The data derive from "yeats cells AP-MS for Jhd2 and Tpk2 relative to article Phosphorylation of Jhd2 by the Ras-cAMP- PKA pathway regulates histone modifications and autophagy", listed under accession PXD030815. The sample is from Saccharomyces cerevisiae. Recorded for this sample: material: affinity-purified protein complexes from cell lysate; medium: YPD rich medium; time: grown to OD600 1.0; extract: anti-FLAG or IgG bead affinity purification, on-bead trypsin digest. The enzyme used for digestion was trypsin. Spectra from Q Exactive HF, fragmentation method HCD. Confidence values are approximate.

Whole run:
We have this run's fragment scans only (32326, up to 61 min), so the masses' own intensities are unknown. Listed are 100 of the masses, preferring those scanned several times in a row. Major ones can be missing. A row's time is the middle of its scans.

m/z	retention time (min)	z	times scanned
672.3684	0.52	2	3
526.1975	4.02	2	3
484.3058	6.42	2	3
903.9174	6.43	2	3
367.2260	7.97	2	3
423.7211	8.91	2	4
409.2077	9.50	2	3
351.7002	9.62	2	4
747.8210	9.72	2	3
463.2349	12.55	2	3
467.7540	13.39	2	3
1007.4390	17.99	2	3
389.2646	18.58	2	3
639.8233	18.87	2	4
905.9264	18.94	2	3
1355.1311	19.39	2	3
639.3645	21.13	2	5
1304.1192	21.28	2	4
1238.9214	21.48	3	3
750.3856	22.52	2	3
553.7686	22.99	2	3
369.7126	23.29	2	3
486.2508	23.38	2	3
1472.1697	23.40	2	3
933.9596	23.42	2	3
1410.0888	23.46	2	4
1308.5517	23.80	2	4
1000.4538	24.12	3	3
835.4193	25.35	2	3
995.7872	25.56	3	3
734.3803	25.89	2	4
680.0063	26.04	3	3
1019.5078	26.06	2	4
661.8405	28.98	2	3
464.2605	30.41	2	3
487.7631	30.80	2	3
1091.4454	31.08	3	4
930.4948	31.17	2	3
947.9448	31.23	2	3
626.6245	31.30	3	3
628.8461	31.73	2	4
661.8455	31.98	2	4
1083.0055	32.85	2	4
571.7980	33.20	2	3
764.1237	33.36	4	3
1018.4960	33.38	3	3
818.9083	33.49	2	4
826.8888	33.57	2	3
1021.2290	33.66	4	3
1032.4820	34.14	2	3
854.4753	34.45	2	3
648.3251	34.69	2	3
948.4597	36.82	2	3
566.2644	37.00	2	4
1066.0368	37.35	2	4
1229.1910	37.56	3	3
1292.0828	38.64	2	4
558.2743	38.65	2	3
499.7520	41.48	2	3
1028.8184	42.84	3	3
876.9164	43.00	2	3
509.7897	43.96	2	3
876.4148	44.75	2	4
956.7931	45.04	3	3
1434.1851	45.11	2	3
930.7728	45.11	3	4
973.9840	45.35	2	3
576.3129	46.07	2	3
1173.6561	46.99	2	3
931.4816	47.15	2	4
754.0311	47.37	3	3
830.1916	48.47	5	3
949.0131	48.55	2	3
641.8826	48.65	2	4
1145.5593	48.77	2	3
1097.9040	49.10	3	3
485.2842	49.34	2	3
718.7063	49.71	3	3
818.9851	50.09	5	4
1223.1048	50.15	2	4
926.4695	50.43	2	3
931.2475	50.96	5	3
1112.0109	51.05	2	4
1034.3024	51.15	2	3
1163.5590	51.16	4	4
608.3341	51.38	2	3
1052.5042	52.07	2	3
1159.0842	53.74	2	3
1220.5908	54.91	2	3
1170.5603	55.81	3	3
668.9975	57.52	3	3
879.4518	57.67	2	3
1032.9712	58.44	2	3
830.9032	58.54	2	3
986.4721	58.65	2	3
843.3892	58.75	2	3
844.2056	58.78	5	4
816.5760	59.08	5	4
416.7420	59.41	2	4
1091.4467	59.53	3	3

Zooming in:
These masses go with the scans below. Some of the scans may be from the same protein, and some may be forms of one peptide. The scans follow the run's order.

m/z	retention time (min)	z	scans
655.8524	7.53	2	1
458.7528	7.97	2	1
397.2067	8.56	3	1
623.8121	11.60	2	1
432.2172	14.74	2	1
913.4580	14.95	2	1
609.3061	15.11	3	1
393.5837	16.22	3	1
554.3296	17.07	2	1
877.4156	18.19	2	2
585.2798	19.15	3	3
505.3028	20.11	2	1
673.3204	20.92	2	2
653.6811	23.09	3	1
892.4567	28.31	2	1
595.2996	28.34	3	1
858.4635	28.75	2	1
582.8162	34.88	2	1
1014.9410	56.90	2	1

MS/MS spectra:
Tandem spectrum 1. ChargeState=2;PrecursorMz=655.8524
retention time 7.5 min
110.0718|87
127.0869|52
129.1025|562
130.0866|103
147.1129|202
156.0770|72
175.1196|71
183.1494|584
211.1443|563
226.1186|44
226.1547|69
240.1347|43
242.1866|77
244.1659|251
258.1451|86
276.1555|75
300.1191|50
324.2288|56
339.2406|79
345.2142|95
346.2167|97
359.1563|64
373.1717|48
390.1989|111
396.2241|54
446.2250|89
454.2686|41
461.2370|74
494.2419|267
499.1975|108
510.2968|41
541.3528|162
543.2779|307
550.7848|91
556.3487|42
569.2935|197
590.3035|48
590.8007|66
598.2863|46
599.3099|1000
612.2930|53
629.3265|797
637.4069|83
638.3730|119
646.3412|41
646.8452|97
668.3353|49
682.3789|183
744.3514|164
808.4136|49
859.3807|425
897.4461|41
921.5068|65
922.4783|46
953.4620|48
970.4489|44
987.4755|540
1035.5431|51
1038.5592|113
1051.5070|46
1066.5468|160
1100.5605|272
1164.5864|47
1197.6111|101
Labelled peaks: 147.1129 -> y1, 276.1555 -> y2, 390.1989 -> y3, 461.2370 -> y4, 629.3265 -> y6, 744.3514 -> y7, 859.3807 -> y8, 987.4755 -> y9, 494.2419 -> y9²⁺, 1100.5605 -> y10, 550.7848 -> y10²⁺, 1197.6111 -> y11, 599.3099 -> y11²⁺, 211.1443 -> b2, 324.2288 -> b3, 682.3789 -> b6, 921.5068 -> b9, 1035.5431 -> b10, 1164.5864 -> b11, 129.1025 -> y1-H2O, 130.0866 -> y1-NH3, 258.1451 -> y2-H2O, 373.1717 -> y3-NH3, 970.4489 -> y9-NH3, 590.3035 -> y11-H2O²⁺, 590.8007 -> y11-NH3²⁺, 183.1494 -> a2, 646.8452 -> precursor-H2O²⁺, 240.1347 -> internal PAA, 242.1866 -> internal IK, 339.2406 -> internal PIK, 359.1563 -> internal KDD, 454.2686 -> internal PIKD, 569.2935 -> internal PIKDD
Ranked matches:
1. IPIKDDPAANEK, 0.99

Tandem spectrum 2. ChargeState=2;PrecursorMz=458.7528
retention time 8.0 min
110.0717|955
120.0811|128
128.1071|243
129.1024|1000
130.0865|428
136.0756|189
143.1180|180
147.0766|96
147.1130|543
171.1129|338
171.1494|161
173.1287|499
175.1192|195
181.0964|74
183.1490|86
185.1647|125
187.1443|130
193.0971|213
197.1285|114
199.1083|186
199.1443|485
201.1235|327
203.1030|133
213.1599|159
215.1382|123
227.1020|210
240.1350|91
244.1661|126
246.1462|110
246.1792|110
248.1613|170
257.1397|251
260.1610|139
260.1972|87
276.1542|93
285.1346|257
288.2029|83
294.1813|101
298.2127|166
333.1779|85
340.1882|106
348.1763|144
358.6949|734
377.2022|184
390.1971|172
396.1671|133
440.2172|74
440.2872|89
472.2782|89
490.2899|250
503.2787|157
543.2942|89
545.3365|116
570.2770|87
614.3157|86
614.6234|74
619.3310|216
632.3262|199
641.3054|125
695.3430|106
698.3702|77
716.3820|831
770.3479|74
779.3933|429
Labelled peaks: 147.1130 -> y1, 276.1542 -> y2, 377.2022 -> y3, 490.2899 -> y4, 619.3310 -> y5, 716.3820 -> y6, 358.6949 -> y6²⁺, 201.1235 -> b2, 129.1024 -> y1-H2O, 130.0865 -> y1-NH3, 472.2782 -> y4-H2O, 698.3702 -> y6-H2O, 173.1287 -> a2, 340.1882 -> internal PEL, 570.2770 -> internal PELTE
Ranked matches:
1. VTPELTEK, 0.99
Likely also present: HFELGGEK/2 at m/z 458.73, with 285.1346 -> b2, 333.1779 -> y3, 390.1971 -> y4, 503.2787 -> y5, 632.3262 -> y6, 641.3054 -> b6, 770.3479 -> b7, 779.3933 -> y7

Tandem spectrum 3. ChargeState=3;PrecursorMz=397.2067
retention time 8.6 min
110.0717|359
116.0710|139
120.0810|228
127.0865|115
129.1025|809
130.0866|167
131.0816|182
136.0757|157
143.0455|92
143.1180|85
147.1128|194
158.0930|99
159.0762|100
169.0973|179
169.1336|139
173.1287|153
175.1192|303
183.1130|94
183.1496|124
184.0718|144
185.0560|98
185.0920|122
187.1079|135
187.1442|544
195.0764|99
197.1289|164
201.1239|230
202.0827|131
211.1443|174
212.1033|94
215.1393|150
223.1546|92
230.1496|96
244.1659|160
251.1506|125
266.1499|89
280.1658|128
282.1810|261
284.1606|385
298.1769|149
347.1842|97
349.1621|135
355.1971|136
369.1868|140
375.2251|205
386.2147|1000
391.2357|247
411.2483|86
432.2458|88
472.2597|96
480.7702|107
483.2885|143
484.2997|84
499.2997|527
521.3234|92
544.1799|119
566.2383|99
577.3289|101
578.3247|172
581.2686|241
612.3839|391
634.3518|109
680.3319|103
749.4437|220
Labelled peaks: 175.1192 -> y1, 386.2147 -> y3, 499.2997 -> y4, 612.3839 -> y5, 749.4437 -> y6, 375.2251 -> y6²⁺, 432.2458 -> y7²⁺, 480.7702 -> y8²⁺, 158.0930 -> y1-NH3, 369.1868 -> y3-NH3, 472.2597 -> y8-NH3²⁺, 202.0827 -> a2, 349.1621 -> internal PNH, 110.0717 -> Imm-H
Ranked matches:
1. NDPNHILPNR, 0.99

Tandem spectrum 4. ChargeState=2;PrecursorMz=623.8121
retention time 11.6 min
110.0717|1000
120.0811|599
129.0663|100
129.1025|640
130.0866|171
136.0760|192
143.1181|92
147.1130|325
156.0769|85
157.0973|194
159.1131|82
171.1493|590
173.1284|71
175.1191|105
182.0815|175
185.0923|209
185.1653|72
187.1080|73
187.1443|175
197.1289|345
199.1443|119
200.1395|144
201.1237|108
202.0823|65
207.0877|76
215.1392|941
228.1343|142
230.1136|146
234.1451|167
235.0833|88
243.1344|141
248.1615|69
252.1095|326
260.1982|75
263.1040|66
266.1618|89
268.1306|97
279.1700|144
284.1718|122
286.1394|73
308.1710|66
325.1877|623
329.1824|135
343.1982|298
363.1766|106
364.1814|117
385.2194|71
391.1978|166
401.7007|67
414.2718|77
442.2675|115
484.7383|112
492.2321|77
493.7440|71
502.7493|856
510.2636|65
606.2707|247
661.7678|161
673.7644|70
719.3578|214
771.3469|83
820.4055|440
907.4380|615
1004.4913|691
Labelled peaks: 147.1130 -> y1, 234.1451 -> y2, 492.2321 -> y4, 606.2707 -> y5, 719.3578 -> y6, 820.4055 -> y7, 907.4380 -> y8, 1004.4913 -> y9, 502.7493 -> y9²⁺, 243.1344 -> b2, 129.1025 -> y1-H2O, 130.0866 -> y1-NH3, 401.7007 -> y7-H2O²⁺, 493.7440 -> y9-H2O²⁺, 215.1392 -> a2, 268.1306 -> internal PST-H2O, 286.1394 -> internal PST, 329.1824 -> internal TLN
Ranked matches:
1. EIPSTLNEESK, 0.99

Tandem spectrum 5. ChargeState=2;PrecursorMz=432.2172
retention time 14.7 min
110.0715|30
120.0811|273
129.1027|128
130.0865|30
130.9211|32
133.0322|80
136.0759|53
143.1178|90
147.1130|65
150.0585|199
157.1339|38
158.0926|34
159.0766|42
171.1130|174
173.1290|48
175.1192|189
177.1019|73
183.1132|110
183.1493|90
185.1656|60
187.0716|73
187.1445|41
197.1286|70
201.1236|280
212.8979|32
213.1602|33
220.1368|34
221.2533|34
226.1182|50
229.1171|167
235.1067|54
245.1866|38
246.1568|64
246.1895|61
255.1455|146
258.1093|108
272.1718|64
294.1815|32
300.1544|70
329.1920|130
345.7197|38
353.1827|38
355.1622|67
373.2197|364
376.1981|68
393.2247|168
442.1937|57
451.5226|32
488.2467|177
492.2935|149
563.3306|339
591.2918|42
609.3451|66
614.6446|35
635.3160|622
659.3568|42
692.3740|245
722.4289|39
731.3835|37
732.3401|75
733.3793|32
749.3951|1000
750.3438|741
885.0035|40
Labelled peaks: 175.1192 -> y1, 272.1718 -> y2, 373.2197 -> y3, 488.2467 -> y4, 635.3160 -> y5, 750.3438 -> y6, 229.1171 -> b2, 158.0926 -> y1-NH3, 255.1455 -> y2-NH3, 201.1236 -> a2, 120.0811 -> Imm-F
Ranked matches:
1. IDFDTPR, 0.99

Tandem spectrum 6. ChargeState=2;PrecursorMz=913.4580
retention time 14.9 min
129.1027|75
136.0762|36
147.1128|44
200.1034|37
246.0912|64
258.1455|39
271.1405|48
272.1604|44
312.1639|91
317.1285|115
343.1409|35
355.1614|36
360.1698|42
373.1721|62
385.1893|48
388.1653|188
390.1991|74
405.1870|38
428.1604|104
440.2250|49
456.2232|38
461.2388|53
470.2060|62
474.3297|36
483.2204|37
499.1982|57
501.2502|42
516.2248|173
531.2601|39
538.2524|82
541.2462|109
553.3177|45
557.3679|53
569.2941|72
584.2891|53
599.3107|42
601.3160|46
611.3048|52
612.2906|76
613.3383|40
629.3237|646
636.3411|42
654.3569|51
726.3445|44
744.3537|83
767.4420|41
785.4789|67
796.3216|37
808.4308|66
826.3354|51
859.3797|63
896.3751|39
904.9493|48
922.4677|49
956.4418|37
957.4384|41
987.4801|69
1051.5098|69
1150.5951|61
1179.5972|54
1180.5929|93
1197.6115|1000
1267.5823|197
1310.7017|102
Compared with scan 1, the neutral mass is about 515.21 Da heavier. Shared peaks include scan 1's y1, y3, y4, y6, y7, y8 and y9. Shifted by that mass: scan 1's b6 to 1197.6115 (b12 here).
Labelled peaks: 147.1128 -> y1, 390.1991 -> y3, 461.2388 -> y4, 629.3237 -> y6, 744.3537 -> y7, 859.3797 -> y8, 987.4801 -> y9, 1310.7017 -> y12, 246.0912 -> b3, 317.1285 -> b4, 388.1653 -> b5, 516.2248 -> b6, 1197.6115 -> b12, 129.1027 -> y1-H2O, 258.1455 -> y2-H2O, 373.1721 -> y3-NH3, 726.3445 -> y7-H2O, 1180.5929 -> y11-NH3, 499.1982 -> b6-NH3, 611.3048 -> b7-H2O, 612.2906 -> b7-NH3, 1179.5972 -> b12-H2O, 360.1698 -> a5, 904.9493 -> precursor-NH3²⁺, 200.1034 -> internal AQ, 271.1405 -> internal AAQ, 355.1614 -> internal DPAA, 483.2204 -> internal PAANE, 569.2941 -> internal PIKDD
Ranked matches:
1. GGMAAQIPIKDDPAANEK, 0.99

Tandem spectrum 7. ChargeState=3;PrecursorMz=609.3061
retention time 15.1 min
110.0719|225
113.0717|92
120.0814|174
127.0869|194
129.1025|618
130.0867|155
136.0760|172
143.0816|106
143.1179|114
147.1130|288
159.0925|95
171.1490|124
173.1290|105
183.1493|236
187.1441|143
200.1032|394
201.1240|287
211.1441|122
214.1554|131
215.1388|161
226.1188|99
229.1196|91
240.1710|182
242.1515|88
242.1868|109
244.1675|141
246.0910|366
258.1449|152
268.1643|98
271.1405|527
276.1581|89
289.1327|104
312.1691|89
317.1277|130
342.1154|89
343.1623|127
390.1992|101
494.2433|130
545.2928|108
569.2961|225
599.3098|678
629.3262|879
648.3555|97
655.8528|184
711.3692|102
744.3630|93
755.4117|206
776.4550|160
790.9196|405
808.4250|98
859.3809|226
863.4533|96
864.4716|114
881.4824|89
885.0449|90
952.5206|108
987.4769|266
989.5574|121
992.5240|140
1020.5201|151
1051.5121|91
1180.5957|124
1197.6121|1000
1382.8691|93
The same neutral mass as scan 6, at another charge and at about the same time. Shared peaks include scan 6's b3, b4, y1, y3, y6, y8 and y9.
Labelled peaks: 147.1130 -> y1, 276.1581 -> y2, 390.1992 -> y3, 629.3262 -> y6, 859.3809 -> y8, 987.4769 -> y9, 494.2433 -> y9²⁺, 655.8528 -> y12²⁺, 790.9196 -> y15²⁺, 246.0910 -> b3, 317.1277 -> b4, 129.1025 -> y1-H2O, 130.0867 -> y1-NH3, 258.1449 -> y2-H2O, 1180.5957 -> y11-NH3, 711.3692 -> y13-NH3²⁺, 289.1327 -> a4, 143.0816 -> internal AA, 183.1493 -> internal IP-CO, 200.1032 -> internal AQ, 211.1441 -> internal IP, 214.1554 -> internal QI-CO, 242.1515 -> internal QI, 242.1868 -> internal IK, 271.1405 -> internal AAQ, 569.2961 -> internal PIKDD
Ranked matches:
1. GGMAAQIPIKDDPAANEK, 0.99

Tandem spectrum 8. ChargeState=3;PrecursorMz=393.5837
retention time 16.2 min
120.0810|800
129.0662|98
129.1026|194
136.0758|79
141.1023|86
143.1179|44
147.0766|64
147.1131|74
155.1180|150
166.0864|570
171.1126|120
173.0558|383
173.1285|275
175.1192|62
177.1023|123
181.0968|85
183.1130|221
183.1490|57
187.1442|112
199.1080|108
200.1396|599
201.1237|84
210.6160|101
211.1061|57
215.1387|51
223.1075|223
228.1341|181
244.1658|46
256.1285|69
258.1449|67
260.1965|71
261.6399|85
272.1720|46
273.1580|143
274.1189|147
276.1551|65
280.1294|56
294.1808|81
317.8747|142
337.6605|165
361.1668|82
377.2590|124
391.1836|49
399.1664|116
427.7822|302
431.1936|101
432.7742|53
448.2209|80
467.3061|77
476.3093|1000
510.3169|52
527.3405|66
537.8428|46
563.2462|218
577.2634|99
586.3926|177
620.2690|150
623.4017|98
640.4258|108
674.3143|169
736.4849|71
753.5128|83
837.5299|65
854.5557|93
Labelled peaks: 175.1192 -> y1, 272.1720 -> y2, 527.3405 -> y4, 640.4258 -> y5, 753.5128 -> y6, 377.2590 -> y6²⁺, 854.5557 -> y7, 427.7822 -> y7²⁺, 476.3093 -> y8²⁺, 317.8747 -> y8³⁺, 228.1341 -> b2, 510.3169 -> y4-NH3, 623.4017 -> y5-NH3, 736.4849 -> y6-NH3, 837.5299 -> y7-NH3, 467.3061 -> y8-H2O²⁺, 211.1061 -> b2-NH3, 200.1396 -> a2
Ranked matches:
1. NLPTIIVRPR, 0.99

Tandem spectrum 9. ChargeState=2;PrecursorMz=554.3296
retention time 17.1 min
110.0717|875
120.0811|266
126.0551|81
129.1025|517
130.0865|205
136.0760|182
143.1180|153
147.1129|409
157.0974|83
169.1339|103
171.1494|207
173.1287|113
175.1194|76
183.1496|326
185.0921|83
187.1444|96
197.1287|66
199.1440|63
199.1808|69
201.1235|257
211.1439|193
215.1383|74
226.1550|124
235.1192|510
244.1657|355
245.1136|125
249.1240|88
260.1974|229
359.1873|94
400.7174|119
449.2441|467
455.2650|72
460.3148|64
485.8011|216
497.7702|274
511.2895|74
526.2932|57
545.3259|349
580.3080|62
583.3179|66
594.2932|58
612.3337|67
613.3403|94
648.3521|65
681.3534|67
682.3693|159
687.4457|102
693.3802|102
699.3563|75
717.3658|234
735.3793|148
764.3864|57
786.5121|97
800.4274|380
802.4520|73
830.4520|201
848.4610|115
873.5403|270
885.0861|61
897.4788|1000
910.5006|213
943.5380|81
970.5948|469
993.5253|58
Labelled peaks: 147.1129 -> y1, 260.1974 -> y2, 460.3148 -> y4, 687.4457 -> y6, 786.5121 -> y7, 873.5403 -> y8, 970.5948 -> y9, 485.8011 -> y9²⁺, 235.1192 -> b2, 648.3521 -> b6, 735.3793 -> b7, 848.4610 -> b8, 129.1025 -> y1-H2O, 130.0865 -> y1-NH3, 717.3658 -> b7-H2O, 359.1873 -> b7-H2O²⁺, 830.4520 -> b8-H2O, 943.5380 -> b9-H2O, 545.3259 -> precursor-H2O²⁺, 511.2895 -> internal PSVNL, 110.0717 -> Imm-H
Ranked matches:
1. HPSVNLSILK, 0.99

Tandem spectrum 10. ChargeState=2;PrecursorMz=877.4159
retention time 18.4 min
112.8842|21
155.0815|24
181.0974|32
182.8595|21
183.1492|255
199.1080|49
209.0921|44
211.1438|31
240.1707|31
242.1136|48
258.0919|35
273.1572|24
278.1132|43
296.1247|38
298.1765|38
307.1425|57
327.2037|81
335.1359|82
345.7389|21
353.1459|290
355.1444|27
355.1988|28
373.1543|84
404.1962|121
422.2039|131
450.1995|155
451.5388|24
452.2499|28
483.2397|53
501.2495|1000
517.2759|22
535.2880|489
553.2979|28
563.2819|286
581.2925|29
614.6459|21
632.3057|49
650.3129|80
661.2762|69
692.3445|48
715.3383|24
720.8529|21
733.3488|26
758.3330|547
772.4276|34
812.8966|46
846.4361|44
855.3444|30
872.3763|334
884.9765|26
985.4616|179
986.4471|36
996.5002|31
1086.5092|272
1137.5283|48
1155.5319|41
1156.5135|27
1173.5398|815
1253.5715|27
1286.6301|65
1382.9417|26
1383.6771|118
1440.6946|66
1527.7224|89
Labelled peaks: 307.1425 -> y2, 404.1962 -> y3, 501.2495 -> y4, 661.2762 -> y5, 758.3330 -> y6, 872.3763 -> y7, 985.4616 -> y8, 1086.5092 -> y9, 1173.5398 -> y10, 1286.6301 -> y11, 1383.6771 -> y12, 692.3445 -> y12²⁺, 1440.6946 -> y13, 720.8529 -> y13²⁺, 1527.7224 -> y14, 812.8966 -> y15²⁺, 581.2925 -> b6, 996.5002 -> b10, 483.2397 -> y4-H2O, 855.3444 -> y7-NH3, 1155.5319 -> y10-H2O, 1156.5135 -> y10-NH3, 209.0921 -> b2-H2O, 296.1247 -> b3-H2O, 353.1459 -> b4-H2O, 450.1995 -> b5-H2O, 563.2819 -> b6-H2O, 650.3129 -> b7-H2O, 199.1080 -> a2, 553.2979 -> a6, 155.0815 -> internal GP, 183.1492 -> internal PI-CO, 211.1438 -> internal PI, 242.1136 -> internal PSG, 258.0919 -> internal PC[Carbamidomethyl], 298.1765 -> internal PIS, 355.1444 -> internal PC[Carbamidomethyl]P, 355.1988 -> internal SGPI, 452.2499 -> internal PSGPI
Ranked matches:
1. EPSGPISTINPC[Carbamidomethyl]PPC[Carbamidomethyl]K, 0.99

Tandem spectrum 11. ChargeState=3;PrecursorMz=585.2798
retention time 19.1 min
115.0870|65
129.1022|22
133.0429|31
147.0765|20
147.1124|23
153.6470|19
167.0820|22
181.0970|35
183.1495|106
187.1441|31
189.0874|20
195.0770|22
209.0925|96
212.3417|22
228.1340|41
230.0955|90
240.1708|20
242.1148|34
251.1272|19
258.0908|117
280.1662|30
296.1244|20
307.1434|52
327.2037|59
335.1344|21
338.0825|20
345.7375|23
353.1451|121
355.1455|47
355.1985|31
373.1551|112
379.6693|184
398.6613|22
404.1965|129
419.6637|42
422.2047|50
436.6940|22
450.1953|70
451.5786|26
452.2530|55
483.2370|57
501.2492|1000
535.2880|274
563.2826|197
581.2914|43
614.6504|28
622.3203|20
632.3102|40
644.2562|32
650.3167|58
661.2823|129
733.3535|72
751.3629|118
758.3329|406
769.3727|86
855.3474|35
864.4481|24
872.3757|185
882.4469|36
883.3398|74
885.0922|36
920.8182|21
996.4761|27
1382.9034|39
The same neutral mass as scan 10, in a different charge state. Recurring here: scan 10's b6, y2, y3, y4, y5, y6 and y7.
Labelled peaks: 147.1124 -> y1, 307.1434 -> y2, 404.1965 -> y3, 501.2492 -> y4, 251.1272 -> y4²⁺, 661.2823 -> y5, 758.3329 -> y6, 379.6693 -> y6²⁺, 872.3757 -> y7, 436.6940 -> y7²⁺, 581.2914 -> b6, 769.3727 -> b8, 129.1022 -> y1-H2O, 483.2370 -> y4-H2O, 644.2562 -> y5-NH3, 855.3474 -> y7-NH3, 209.0925 -> b2-H2O, 296.1244 -> b3-H2O, 353.1451 -> b4-H2O, 450.1953 -> b5-H2O, 563.2826 -> b6-H2O, 650.3167 -> b7-H2O, 751.3629 -> b8-H2O, 864.4481 -> b9-H2O, 189.0874 -> internal ST, 228.1340 -> internal IN, 230.0955 -> internal PC[Carbamidomethyl]-CO, 242.1148 -> internal PSG, 258.0908 -> internal PC[Carbamidomethyl], 355.1455 -> internal PC[Carbamidomethyl]P, 355.1985 -> internal SGPI, 452.2530 -> internal PSGPI, 133.0429 -> Imm-C(cam)
Ranked matches:
1. EPSGPISTINPC[Carbamidomethyl]PPC[Carbamidomethyl]K, 0.99

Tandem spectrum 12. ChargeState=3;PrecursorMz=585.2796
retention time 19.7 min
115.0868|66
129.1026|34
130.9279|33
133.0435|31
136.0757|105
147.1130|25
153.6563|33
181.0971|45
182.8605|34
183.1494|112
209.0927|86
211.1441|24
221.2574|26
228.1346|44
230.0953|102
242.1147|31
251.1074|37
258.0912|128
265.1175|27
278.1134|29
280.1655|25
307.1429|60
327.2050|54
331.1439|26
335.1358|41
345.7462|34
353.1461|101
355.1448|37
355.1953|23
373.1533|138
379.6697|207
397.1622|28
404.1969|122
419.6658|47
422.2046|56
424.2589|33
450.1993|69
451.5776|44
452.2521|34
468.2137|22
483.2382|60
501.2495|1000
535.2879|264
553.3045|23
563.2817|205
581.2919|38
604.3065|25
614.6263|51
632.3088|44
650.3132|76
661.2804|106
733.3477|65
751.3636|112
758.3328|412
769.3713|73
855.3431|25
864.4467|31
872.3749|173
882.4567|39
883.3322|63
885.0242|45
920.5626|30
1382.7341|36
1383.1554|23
The same neutral mass as scan 10, in a different charge state. The peaks in common include scan 10's b6, y2, y3, y4, y5, y6 and y7.
Labelled peaks: 147.1130 -> y1, 307.1429 -> y2, 404.1969 -> y3, 501.2495 -> y4, 661.2804 -> y5, 331.1439 -> y5²⁺, 758.3328 -> y6, 379.6697 -> y6²⁺, 872.3749 -> y7, 468.2137 -> b5, 581.2919 -> b6, 769.3713 -> b8, 882.4567 -> b9, 129.1026 -> y1-H2O, 483.2382 -> y4-H2O, 855.3431 -> y7-NH3, 209.0927 -> b2-H2O, 353.1461 -> b4-H2O, 450.1993 -> b5-H2O, 563.2817 -> b6-H2O, 650.3132 -> b7-H2O, 751.3636 -> b8-H2O, 864.4467 -> b9-H2O, 183.1494 -> internal PI-CO, 211.1441 -> internal PI, 228.1346 -> internal IN, 230.0953 -> internal PC[Carbamidomethyl]-CO, 242.1147 -> internal PSG, 258.0912 -> internal PC[Carbamidomethyl], 355.1448 -> internal PC[Carbamidomethyl]P, 355.1953 -> internal SGPI, 452.2521 -> internal PSGPI, 133.0435 -> Imm-C(cam)
Ranked matches:
1. EPSGPISTINPC[Carbamidomethyl]PPC[Carbamidomethyl]K, 0.99

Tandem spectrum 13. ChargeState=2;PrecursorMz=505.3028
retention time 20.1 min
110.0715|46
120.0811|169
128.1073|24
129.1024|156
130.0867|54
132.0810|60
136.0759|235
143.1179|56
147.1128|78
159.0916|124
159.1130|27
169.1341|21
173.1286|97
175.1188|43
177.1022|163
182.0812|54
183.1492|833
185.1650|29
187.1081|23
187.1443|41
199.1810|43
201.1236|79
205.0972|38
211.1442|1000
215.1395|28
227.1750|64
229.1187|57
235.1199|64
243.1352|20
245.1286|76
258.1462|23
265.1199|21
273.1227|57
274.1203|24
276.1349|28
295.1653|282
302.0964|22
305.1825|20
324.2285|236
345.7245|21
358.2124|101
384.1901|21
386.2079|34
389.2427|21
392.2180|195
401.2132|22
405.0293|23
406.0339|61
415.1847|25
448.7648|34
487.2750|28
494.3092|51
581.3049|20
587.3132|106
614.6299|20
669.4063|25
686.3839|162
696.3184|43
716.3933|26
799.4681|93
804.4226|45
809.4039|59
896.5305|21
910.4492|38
Labelled peaks: 175.1188 -> y1, 401.2132 -> y3, 587.3132 -> y5, 686.3839 -> y6, 799.4681 -> y7, 896.5305 -> y8, 448.7648 -> y8²⁺, 211.1442 -> b2, 324.2285 -> b3, 384.1901 -> y3-NH3, 183.1492 -> a2, 159.1130 -> internal VS-CO, 187.1081 -> internal VS
Ranked matches:
1. LPIVSVPER, 0.90

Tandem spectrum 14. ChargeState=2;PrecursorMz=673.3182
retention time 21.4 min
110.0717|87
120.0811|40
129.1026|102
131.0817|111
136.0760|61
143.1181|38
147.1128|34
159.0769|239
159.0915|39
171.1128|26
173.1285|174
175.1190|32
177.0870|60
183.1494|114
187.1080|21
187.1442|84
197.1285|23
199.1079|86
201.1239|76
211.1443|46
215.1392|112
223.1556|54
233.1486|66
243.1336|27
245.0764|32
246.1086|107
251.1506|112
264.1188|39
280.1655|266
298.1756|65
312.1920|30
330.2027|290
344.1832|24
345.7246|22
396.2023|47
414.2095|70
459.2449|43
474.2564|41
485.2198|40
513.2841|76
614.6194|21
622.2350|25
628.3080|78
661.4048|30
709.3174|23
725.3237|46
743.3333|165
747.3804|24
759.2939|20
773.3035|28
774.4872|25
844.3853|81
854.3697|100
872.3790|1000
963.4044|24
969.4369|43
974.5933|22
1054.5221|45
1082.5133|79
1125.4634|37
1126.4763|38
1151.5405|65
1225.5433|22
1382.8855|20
Labelled peaks: 177.0870 -> y2, 264.1188 -> y3, 474.2564 -> y5, 251.1506 -> b2, 414.2095 -> b3, 513.2841 -> b4, 628.3080 -> b5, 743.3333 -> b6, 872.3790 -> b7, 969.4369 -> b8, 485.2198 -> b8²⁺, 1082.5133 -> b9, 159.0769 -> y2-H2O, 246.1086 -> y3-H2O, 396.2023 -> b3-H2O, 725.3237 -> b6-H2O, 854.3697 -> b7-H2O, 1151.5405 -> b10-H2O, 223.1556 -> a2, 844.3853 -> a7, 1054.5221 -> a9, 173.1285 -> internal IS-CO, 183.1494 -> internal PI-CO, 201.1239 -> internal IS, 211.1443 -> internal PI, 245.0764 -> internal DE, 280.1655 -> internal PIS-H2O, 298.1756 -> internal PIS, 110.0717 -> Imm-H, 136.0760 -> Imm-Y
Ranked matches:
1. HLYVDDEPISAS, 0.99

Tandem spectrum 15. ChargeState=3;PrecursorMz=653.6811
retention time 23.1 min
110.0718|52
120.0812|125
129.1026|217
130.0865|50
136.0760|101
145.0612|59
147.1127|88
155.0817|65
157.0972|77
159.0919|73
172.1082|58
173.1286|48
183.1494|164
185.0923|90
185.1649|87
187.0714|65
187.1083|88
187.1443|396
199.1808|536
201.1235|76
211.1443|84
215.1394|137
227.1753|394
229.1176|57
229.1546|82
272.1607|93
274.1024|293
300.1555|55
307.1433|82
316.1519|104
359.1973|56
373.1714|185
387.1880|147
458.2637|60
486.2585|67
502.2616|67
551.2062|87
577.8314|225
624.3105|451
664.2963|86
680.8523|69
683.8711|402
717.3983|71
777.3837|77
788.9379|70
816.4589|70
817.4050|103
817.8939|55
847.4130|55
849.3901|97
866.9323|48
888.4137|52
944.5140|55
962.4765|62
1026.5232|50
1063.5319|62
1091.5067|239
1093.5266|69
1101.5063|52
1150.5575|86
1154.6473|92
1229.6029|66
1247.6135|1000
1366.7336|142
Labelled peaks: 147.1127 -> y1, 849.3901 -> y7, 962.4765 -> y8, 1063.5319 -> y9, 1150.5575 -> y10, 1247.6135 -> y11, 624.3105 -> y11²⁺, 680.8523 -> y12²⁺, 817.4050 -> y15²⁺, 866.9323 -> y16²⁺, 227.1753 -> b2, 129.1026 -> y1-H2O, 130.0865 -> y1-NH3, 187.1083 -> y3-NH3²⁺, 1229.6029 -> y11-H2O, 199.1808 -> a2, 274.1024 -> internal SGE, 300.1555 -> internal GEI, 373.1714 -> internal VSGE, 387.1880 -> internal SGEI
Ranked matches:
1. ILVSGEIPSTLNEESKDK, 0.99

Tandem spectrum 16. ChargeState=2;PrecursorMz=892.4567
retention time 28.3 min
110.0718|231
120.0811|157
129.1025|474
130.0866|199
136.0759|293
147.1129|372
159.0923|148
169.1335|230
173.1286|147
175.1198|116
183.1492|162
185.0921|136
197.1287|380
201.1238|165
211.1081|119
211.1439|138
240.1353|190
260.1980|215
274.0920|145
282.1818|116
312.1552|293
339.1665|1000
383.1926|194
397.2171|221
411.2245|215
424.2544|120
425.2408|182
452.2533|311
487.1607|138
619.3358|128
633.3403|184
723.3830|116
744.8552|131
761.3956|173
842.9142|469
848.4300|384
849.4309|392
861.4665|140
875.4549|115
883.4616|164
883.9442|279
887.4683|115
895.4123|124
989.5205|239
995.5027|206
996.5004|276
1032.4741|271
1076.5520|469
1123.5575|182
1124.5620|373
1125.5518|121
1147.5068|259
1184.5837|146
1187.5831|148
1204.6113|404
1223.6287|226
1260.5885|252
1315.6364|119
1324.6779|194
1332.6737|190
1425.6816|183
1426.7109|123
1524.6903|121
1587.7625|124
Labelled peaks: 147.1129 -> y1, 260.1980 -> y2, 895.4123 -> y7, 1032.4741 -> y8, 1147.5068 -> y9, 1260.5885 -> y10, 744.8552 -> y12²⁺, 1587.7625 -> y13, 842.9142 -> y14²⁺, 197.1287 -> b2, 411.2245 -> b4, 1524.6903 -> b13, 129.1025 -> y1-H2O, 130.0866 -> y1-NH3, 169.1335 -> a2, 883.9442 -> precursor-NH3²⁺, 312.1552 -> internal PVD, 425.2408 -> internal PVDI, 110.0718 -> Imm-H, 136.0759 -> Imm-Y
Ranked matches:
1. VPVDILDHDNNYELK, 0.90

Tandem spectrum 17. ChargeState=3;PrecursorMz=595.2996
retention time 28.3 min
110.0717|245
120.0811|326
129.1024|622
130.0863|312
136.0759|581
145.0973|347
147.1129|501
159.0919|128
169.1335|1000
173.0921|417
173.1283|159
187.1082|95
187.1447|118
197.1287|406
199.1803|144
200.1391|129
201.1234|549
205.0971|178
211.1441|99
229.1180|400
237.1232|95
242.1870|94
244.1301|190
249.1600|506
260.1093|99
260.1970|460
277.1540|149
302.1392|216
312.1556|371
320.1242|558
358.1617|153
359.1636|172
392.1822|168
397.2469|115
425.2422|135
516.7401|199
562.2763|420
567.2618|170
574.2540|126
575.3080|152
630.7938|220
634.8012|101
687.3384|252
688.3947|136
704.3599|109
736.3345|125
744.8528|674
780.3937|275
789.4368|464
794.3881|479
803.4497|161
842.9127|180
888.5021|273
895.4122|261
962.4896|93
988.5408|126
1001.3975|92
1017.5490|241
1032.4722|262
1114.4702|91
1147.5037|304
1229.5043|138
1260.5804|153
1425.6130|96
The same neutral mass as scan 16, in a different charge state and at about the same time. Shared peaks include that scan's y1, y2, y7, y8, y9, y10, y12²⁺ and y14²⁺.
Labelled peaks: 147.1129 -> y1, 260.1970 -> y2, 780.3937 -> y6, 895.4122 -> y7, 1032.4722 -> y8, 516.7401 -> y8²⁺, 1147.5037 -> y9, 574.2540 -> y9²⁺, 1260.5804 -> y10, 630.7938 -> y10²⁺, 687.3384 -> y11²⁺, 744.8528 -> y12²⁺, 794.3881 -> y13²⁺, 842.9127 -> y14²⁺, 562.2763 -> y14³⁺, 197.1287 -> b2, 129.1024 -> y1-H2O, 130.0863 -> y1-NH3, 242.1870 -> y2-H2O, 736.3345 -> y12-NH3²⁺, 169.1335 -> a2, 201.1234 -> internal DI-CO, 229.1180 -> internal DI, 312.1556 -> internal PVD, 425.2422 -> internal PVDI, 110.0717 -> Imm-H, 136.0759 -> Imm-Y
Ranked matches:
1. VPVDILDHDNNYELK, 0.99

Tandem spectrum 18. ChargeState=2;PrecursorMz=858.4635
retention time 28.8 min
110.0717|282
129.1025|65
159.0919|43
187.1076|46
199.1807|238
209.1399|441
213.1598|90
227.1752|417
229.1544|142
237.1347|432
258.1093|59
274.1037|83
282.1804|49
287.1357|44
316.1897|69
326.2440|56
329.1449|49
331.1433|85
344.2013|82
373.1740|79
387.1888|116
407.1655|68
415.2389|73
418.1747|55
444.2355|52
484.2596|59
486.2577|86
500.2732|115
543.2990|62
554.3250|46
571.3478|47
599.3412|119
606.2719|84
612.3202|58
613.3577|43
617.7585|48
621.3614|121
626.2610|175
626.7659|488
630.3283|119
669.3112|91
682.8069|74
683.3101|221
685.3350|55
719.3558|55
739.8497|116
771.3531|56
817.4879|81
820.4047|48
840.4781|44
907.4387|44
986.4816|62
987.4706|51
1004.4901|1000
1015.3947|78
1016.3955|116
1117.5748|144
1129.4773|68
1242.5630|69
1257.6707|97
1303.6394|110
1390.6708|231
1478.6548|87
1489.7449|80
Against scan 15, this peptide measures about 243.11 Da lighter. Recurring here: scan 15's b2. Moved by the same mass: scan 15's y7 to 606.2719 (y5 here), y8 to 719.3558 (y6 here), y9 to 820.4047 (y7 here), y10 to 907.4387 (y8 here), y11 to 1004.4901 (y9 here).
Labelled peaks: 606.2719 -> y5, 719.3558 -> y6, 820.4047 -> y7, 907.4387 -> y8, 1004.4901 -> y9, 1117.5748 -> y10, 1303.6394 -> y12, 1390.6708 -> y13, 1489.7449 -> y14, 227.1752 -> b2, 326.2440 -> b3, 599.3412 -> b6, 129.1025 -> y1-H2O, 986.4816 -> y9-H2O, 987.4706 -> y9-NH3, 199.1807 -> a2, 571.3478 -> a6, 274.1037 -> internal SGE, 373.1740 -> internal VSGE, 387.1888 -> internal SGEI
Ranked matches:
1. ILVSGEIPSTLNEESK, 0.90

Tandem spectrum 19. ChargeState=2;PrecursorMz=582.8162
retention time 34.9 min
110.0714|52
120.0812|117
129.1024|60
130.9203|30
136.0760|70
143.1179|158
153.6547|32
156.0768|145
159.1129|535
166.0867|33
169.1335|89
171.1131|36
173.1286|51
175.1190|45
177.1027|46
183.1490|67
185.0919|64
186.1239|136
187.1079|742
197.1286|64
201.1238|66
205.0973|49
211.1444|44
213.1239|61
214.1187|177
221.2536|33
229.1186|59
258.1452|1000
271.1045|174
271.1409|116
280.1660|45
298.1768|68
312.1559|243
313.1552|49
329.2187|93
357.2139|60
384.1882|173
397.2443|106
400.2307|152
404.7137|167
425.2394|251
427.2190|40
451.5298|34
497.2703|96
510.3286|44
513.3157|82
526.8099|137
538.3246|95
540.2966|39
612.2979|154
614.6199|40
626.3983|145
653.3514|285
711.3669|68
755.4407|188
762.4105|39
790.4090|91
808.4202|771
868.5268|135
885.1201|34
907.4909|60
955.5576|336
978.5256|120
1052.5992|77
Labelled peaks: 156.0768 -> y1, 271.1045 -> y2, 384.1882 -> y3, 497.2703 -> y4, 612.2979 -> y5, 711.3669 -> y6, 808.4202 -> y7, 404.7137 -> y7²⁺, 907.4909 -> y8, 978.5256 -> y9, 187.1079 -> b2, 258.1452 -> b3, 357.2139 -> b4, 790.4090 -> y7-H2O, 159.1129 -> a2, 329.2187 -> a4, 143.1179 -> internal VA-CO, 169.1335 -> internal VP-CO, 171.1131 -> internal VA, 197.1286 -> internal VP, 201.1238 -> internal DI-CO, 229.1186 -> internal DI, 312.1559 -> internal PVD, 425.2394 -> internal PVDI, 538.3246 -> internal PVDIL, 653.3514 -> internal PVDILD, 110.0714 -> Imm-H
Ranked matches:
1. SVAVPVDILDH, 0.99

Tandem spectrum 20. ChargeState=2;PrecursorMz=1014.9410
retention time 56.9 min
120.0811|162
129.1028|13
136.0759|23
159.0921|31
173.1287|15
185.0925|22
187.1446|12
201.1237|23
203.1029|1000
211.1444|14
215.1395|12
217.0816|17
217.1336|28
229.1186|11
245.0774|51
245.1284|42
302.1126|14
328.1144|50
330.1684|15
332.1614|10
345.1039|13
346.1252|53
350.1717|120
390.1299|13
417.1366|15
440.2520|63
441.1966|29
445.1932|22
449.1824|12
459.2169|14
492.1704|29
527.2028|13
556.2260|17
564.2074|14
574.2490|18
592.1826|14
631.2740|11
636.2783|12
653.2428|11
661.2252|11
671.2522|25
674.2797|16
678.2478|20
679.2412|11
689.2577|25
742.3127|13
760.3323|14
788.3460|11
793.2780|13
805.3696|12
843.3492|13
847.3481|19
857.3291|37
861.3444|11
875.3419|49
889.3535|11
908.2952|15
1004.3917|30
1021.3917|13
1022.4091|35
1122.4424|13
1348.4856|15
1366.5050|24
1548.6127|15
Labelled peaks: 203.1029 -> y2, 350.1717 -> y3, 245.0774 -> b2, 346.1252 -> b3, 689.2577 -> b6, 875.3419 -> b7, 1022.4091 -> b8, 1366.5050 -> b11, 185.0925 -> y2-H2O, 332.1614 -> y3-H2O, 328.1144 -> b3-H2O, 441.1966 -> b4-H2O, 556.2260 -> b5-H2O, 671.2522 -> b6-H2O, 857.3291 -> b7-H2O, 1004.3917 -> b8-H2O, 1548.6127 -> b13-H2O, 217.0816 -> a2, 847.3481 -> a7, 173.1287 -> internal LS-CO, 187.1446 -> internal TL-CO, 201.1237 -> internal LS, 215.1395 -> internal TL, 217.1336 -> internal FP-CO, 229.1186 -> internal LD, 245.1284 -> internal FP, 302.1126 -> internal DW, 330.1684 -> internal TLD, 345.1039 -> internal DND, 445.1932 -> internal TLDD, 449.1824 -> internal DWF, 492.1704 -> internal FDND, 564.2074 -> internal DDWF, 120.0811 -> Imm-F, 159.0921 -> Imm-W
Ranked matches:
1. DETLDDWFDNDLSLFPS, 0.99

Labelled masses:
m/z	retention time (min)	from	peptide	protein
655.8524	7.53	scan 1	IPIKDDPAANEK	MLS1
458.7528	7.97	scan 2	VTPELTEK	MLS1
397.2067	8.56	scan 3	NDPNHILPNR	MLS1
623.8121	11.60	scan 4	EIPSTLNEESK	HSP26
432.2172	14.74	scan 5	IDFDTPR	MLS1
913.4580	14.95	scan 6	GGMAAQIPIKDDPAANEK	MLS1
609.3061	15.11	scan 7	GGMAAQIPIKDDPAANEK	MLS1
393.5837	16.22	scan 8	NLPTIIVRPR	MLS1
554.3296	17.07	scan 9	HPSVNLSILK	GDH1 (or a close relative)
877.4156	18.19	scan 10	EPSGPISTINPC[Carbamidomethyl]PPC[Carbamidomethyl]K	-
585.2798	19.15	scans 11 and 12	EPSGPISTINPC[Carbamidomethyl]PPC[Carbamidomethyl]K	-
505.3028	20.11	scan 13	LPIVSVPER	GDH1 (or a close relative)
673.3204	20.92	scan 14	HLYVDDEPISAS	MLS1
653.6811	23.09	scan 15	ILVSGEIPSTLNEESKDK	HSP26
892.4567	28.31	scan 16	VPVDILDHDNNYELK	HSP26
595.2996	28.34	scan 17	VPVDILDHDNNYELK	HSP26
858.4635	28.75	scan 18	ILVSGEIPSTLNEESK	HSP26
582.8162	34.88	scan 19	SVAVPVDILDH	HSP26
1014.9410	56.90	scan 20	DETLDDWFDNDLSLFPS	HSP26

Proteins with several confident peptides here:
- Scans 1, 2, 3, 5, 6, 7, 8 and 14: 7 peptides of Malate synthase 1 (MLS1, P30952). These scans cover residues 153-159, 170-179, 187-198, 300-309, 339-356 and 485-492 of its 554 residues.
- Scans 4, 15, 16, 17, 18, 19 and 20: 6 peptides of Heat shock protein 26 (HSP26, P15992). These scans cover residues 67-83, 90-107 and 130-147 of its 214 residues.
- Scans 9 and 13: 2 peptides of NADP-specific glutamate dehydrogenase 1 (GDH1, P07262). These scans cover residues 33-41 and 80-89 of its 454 residues. Each could also come from a close relative.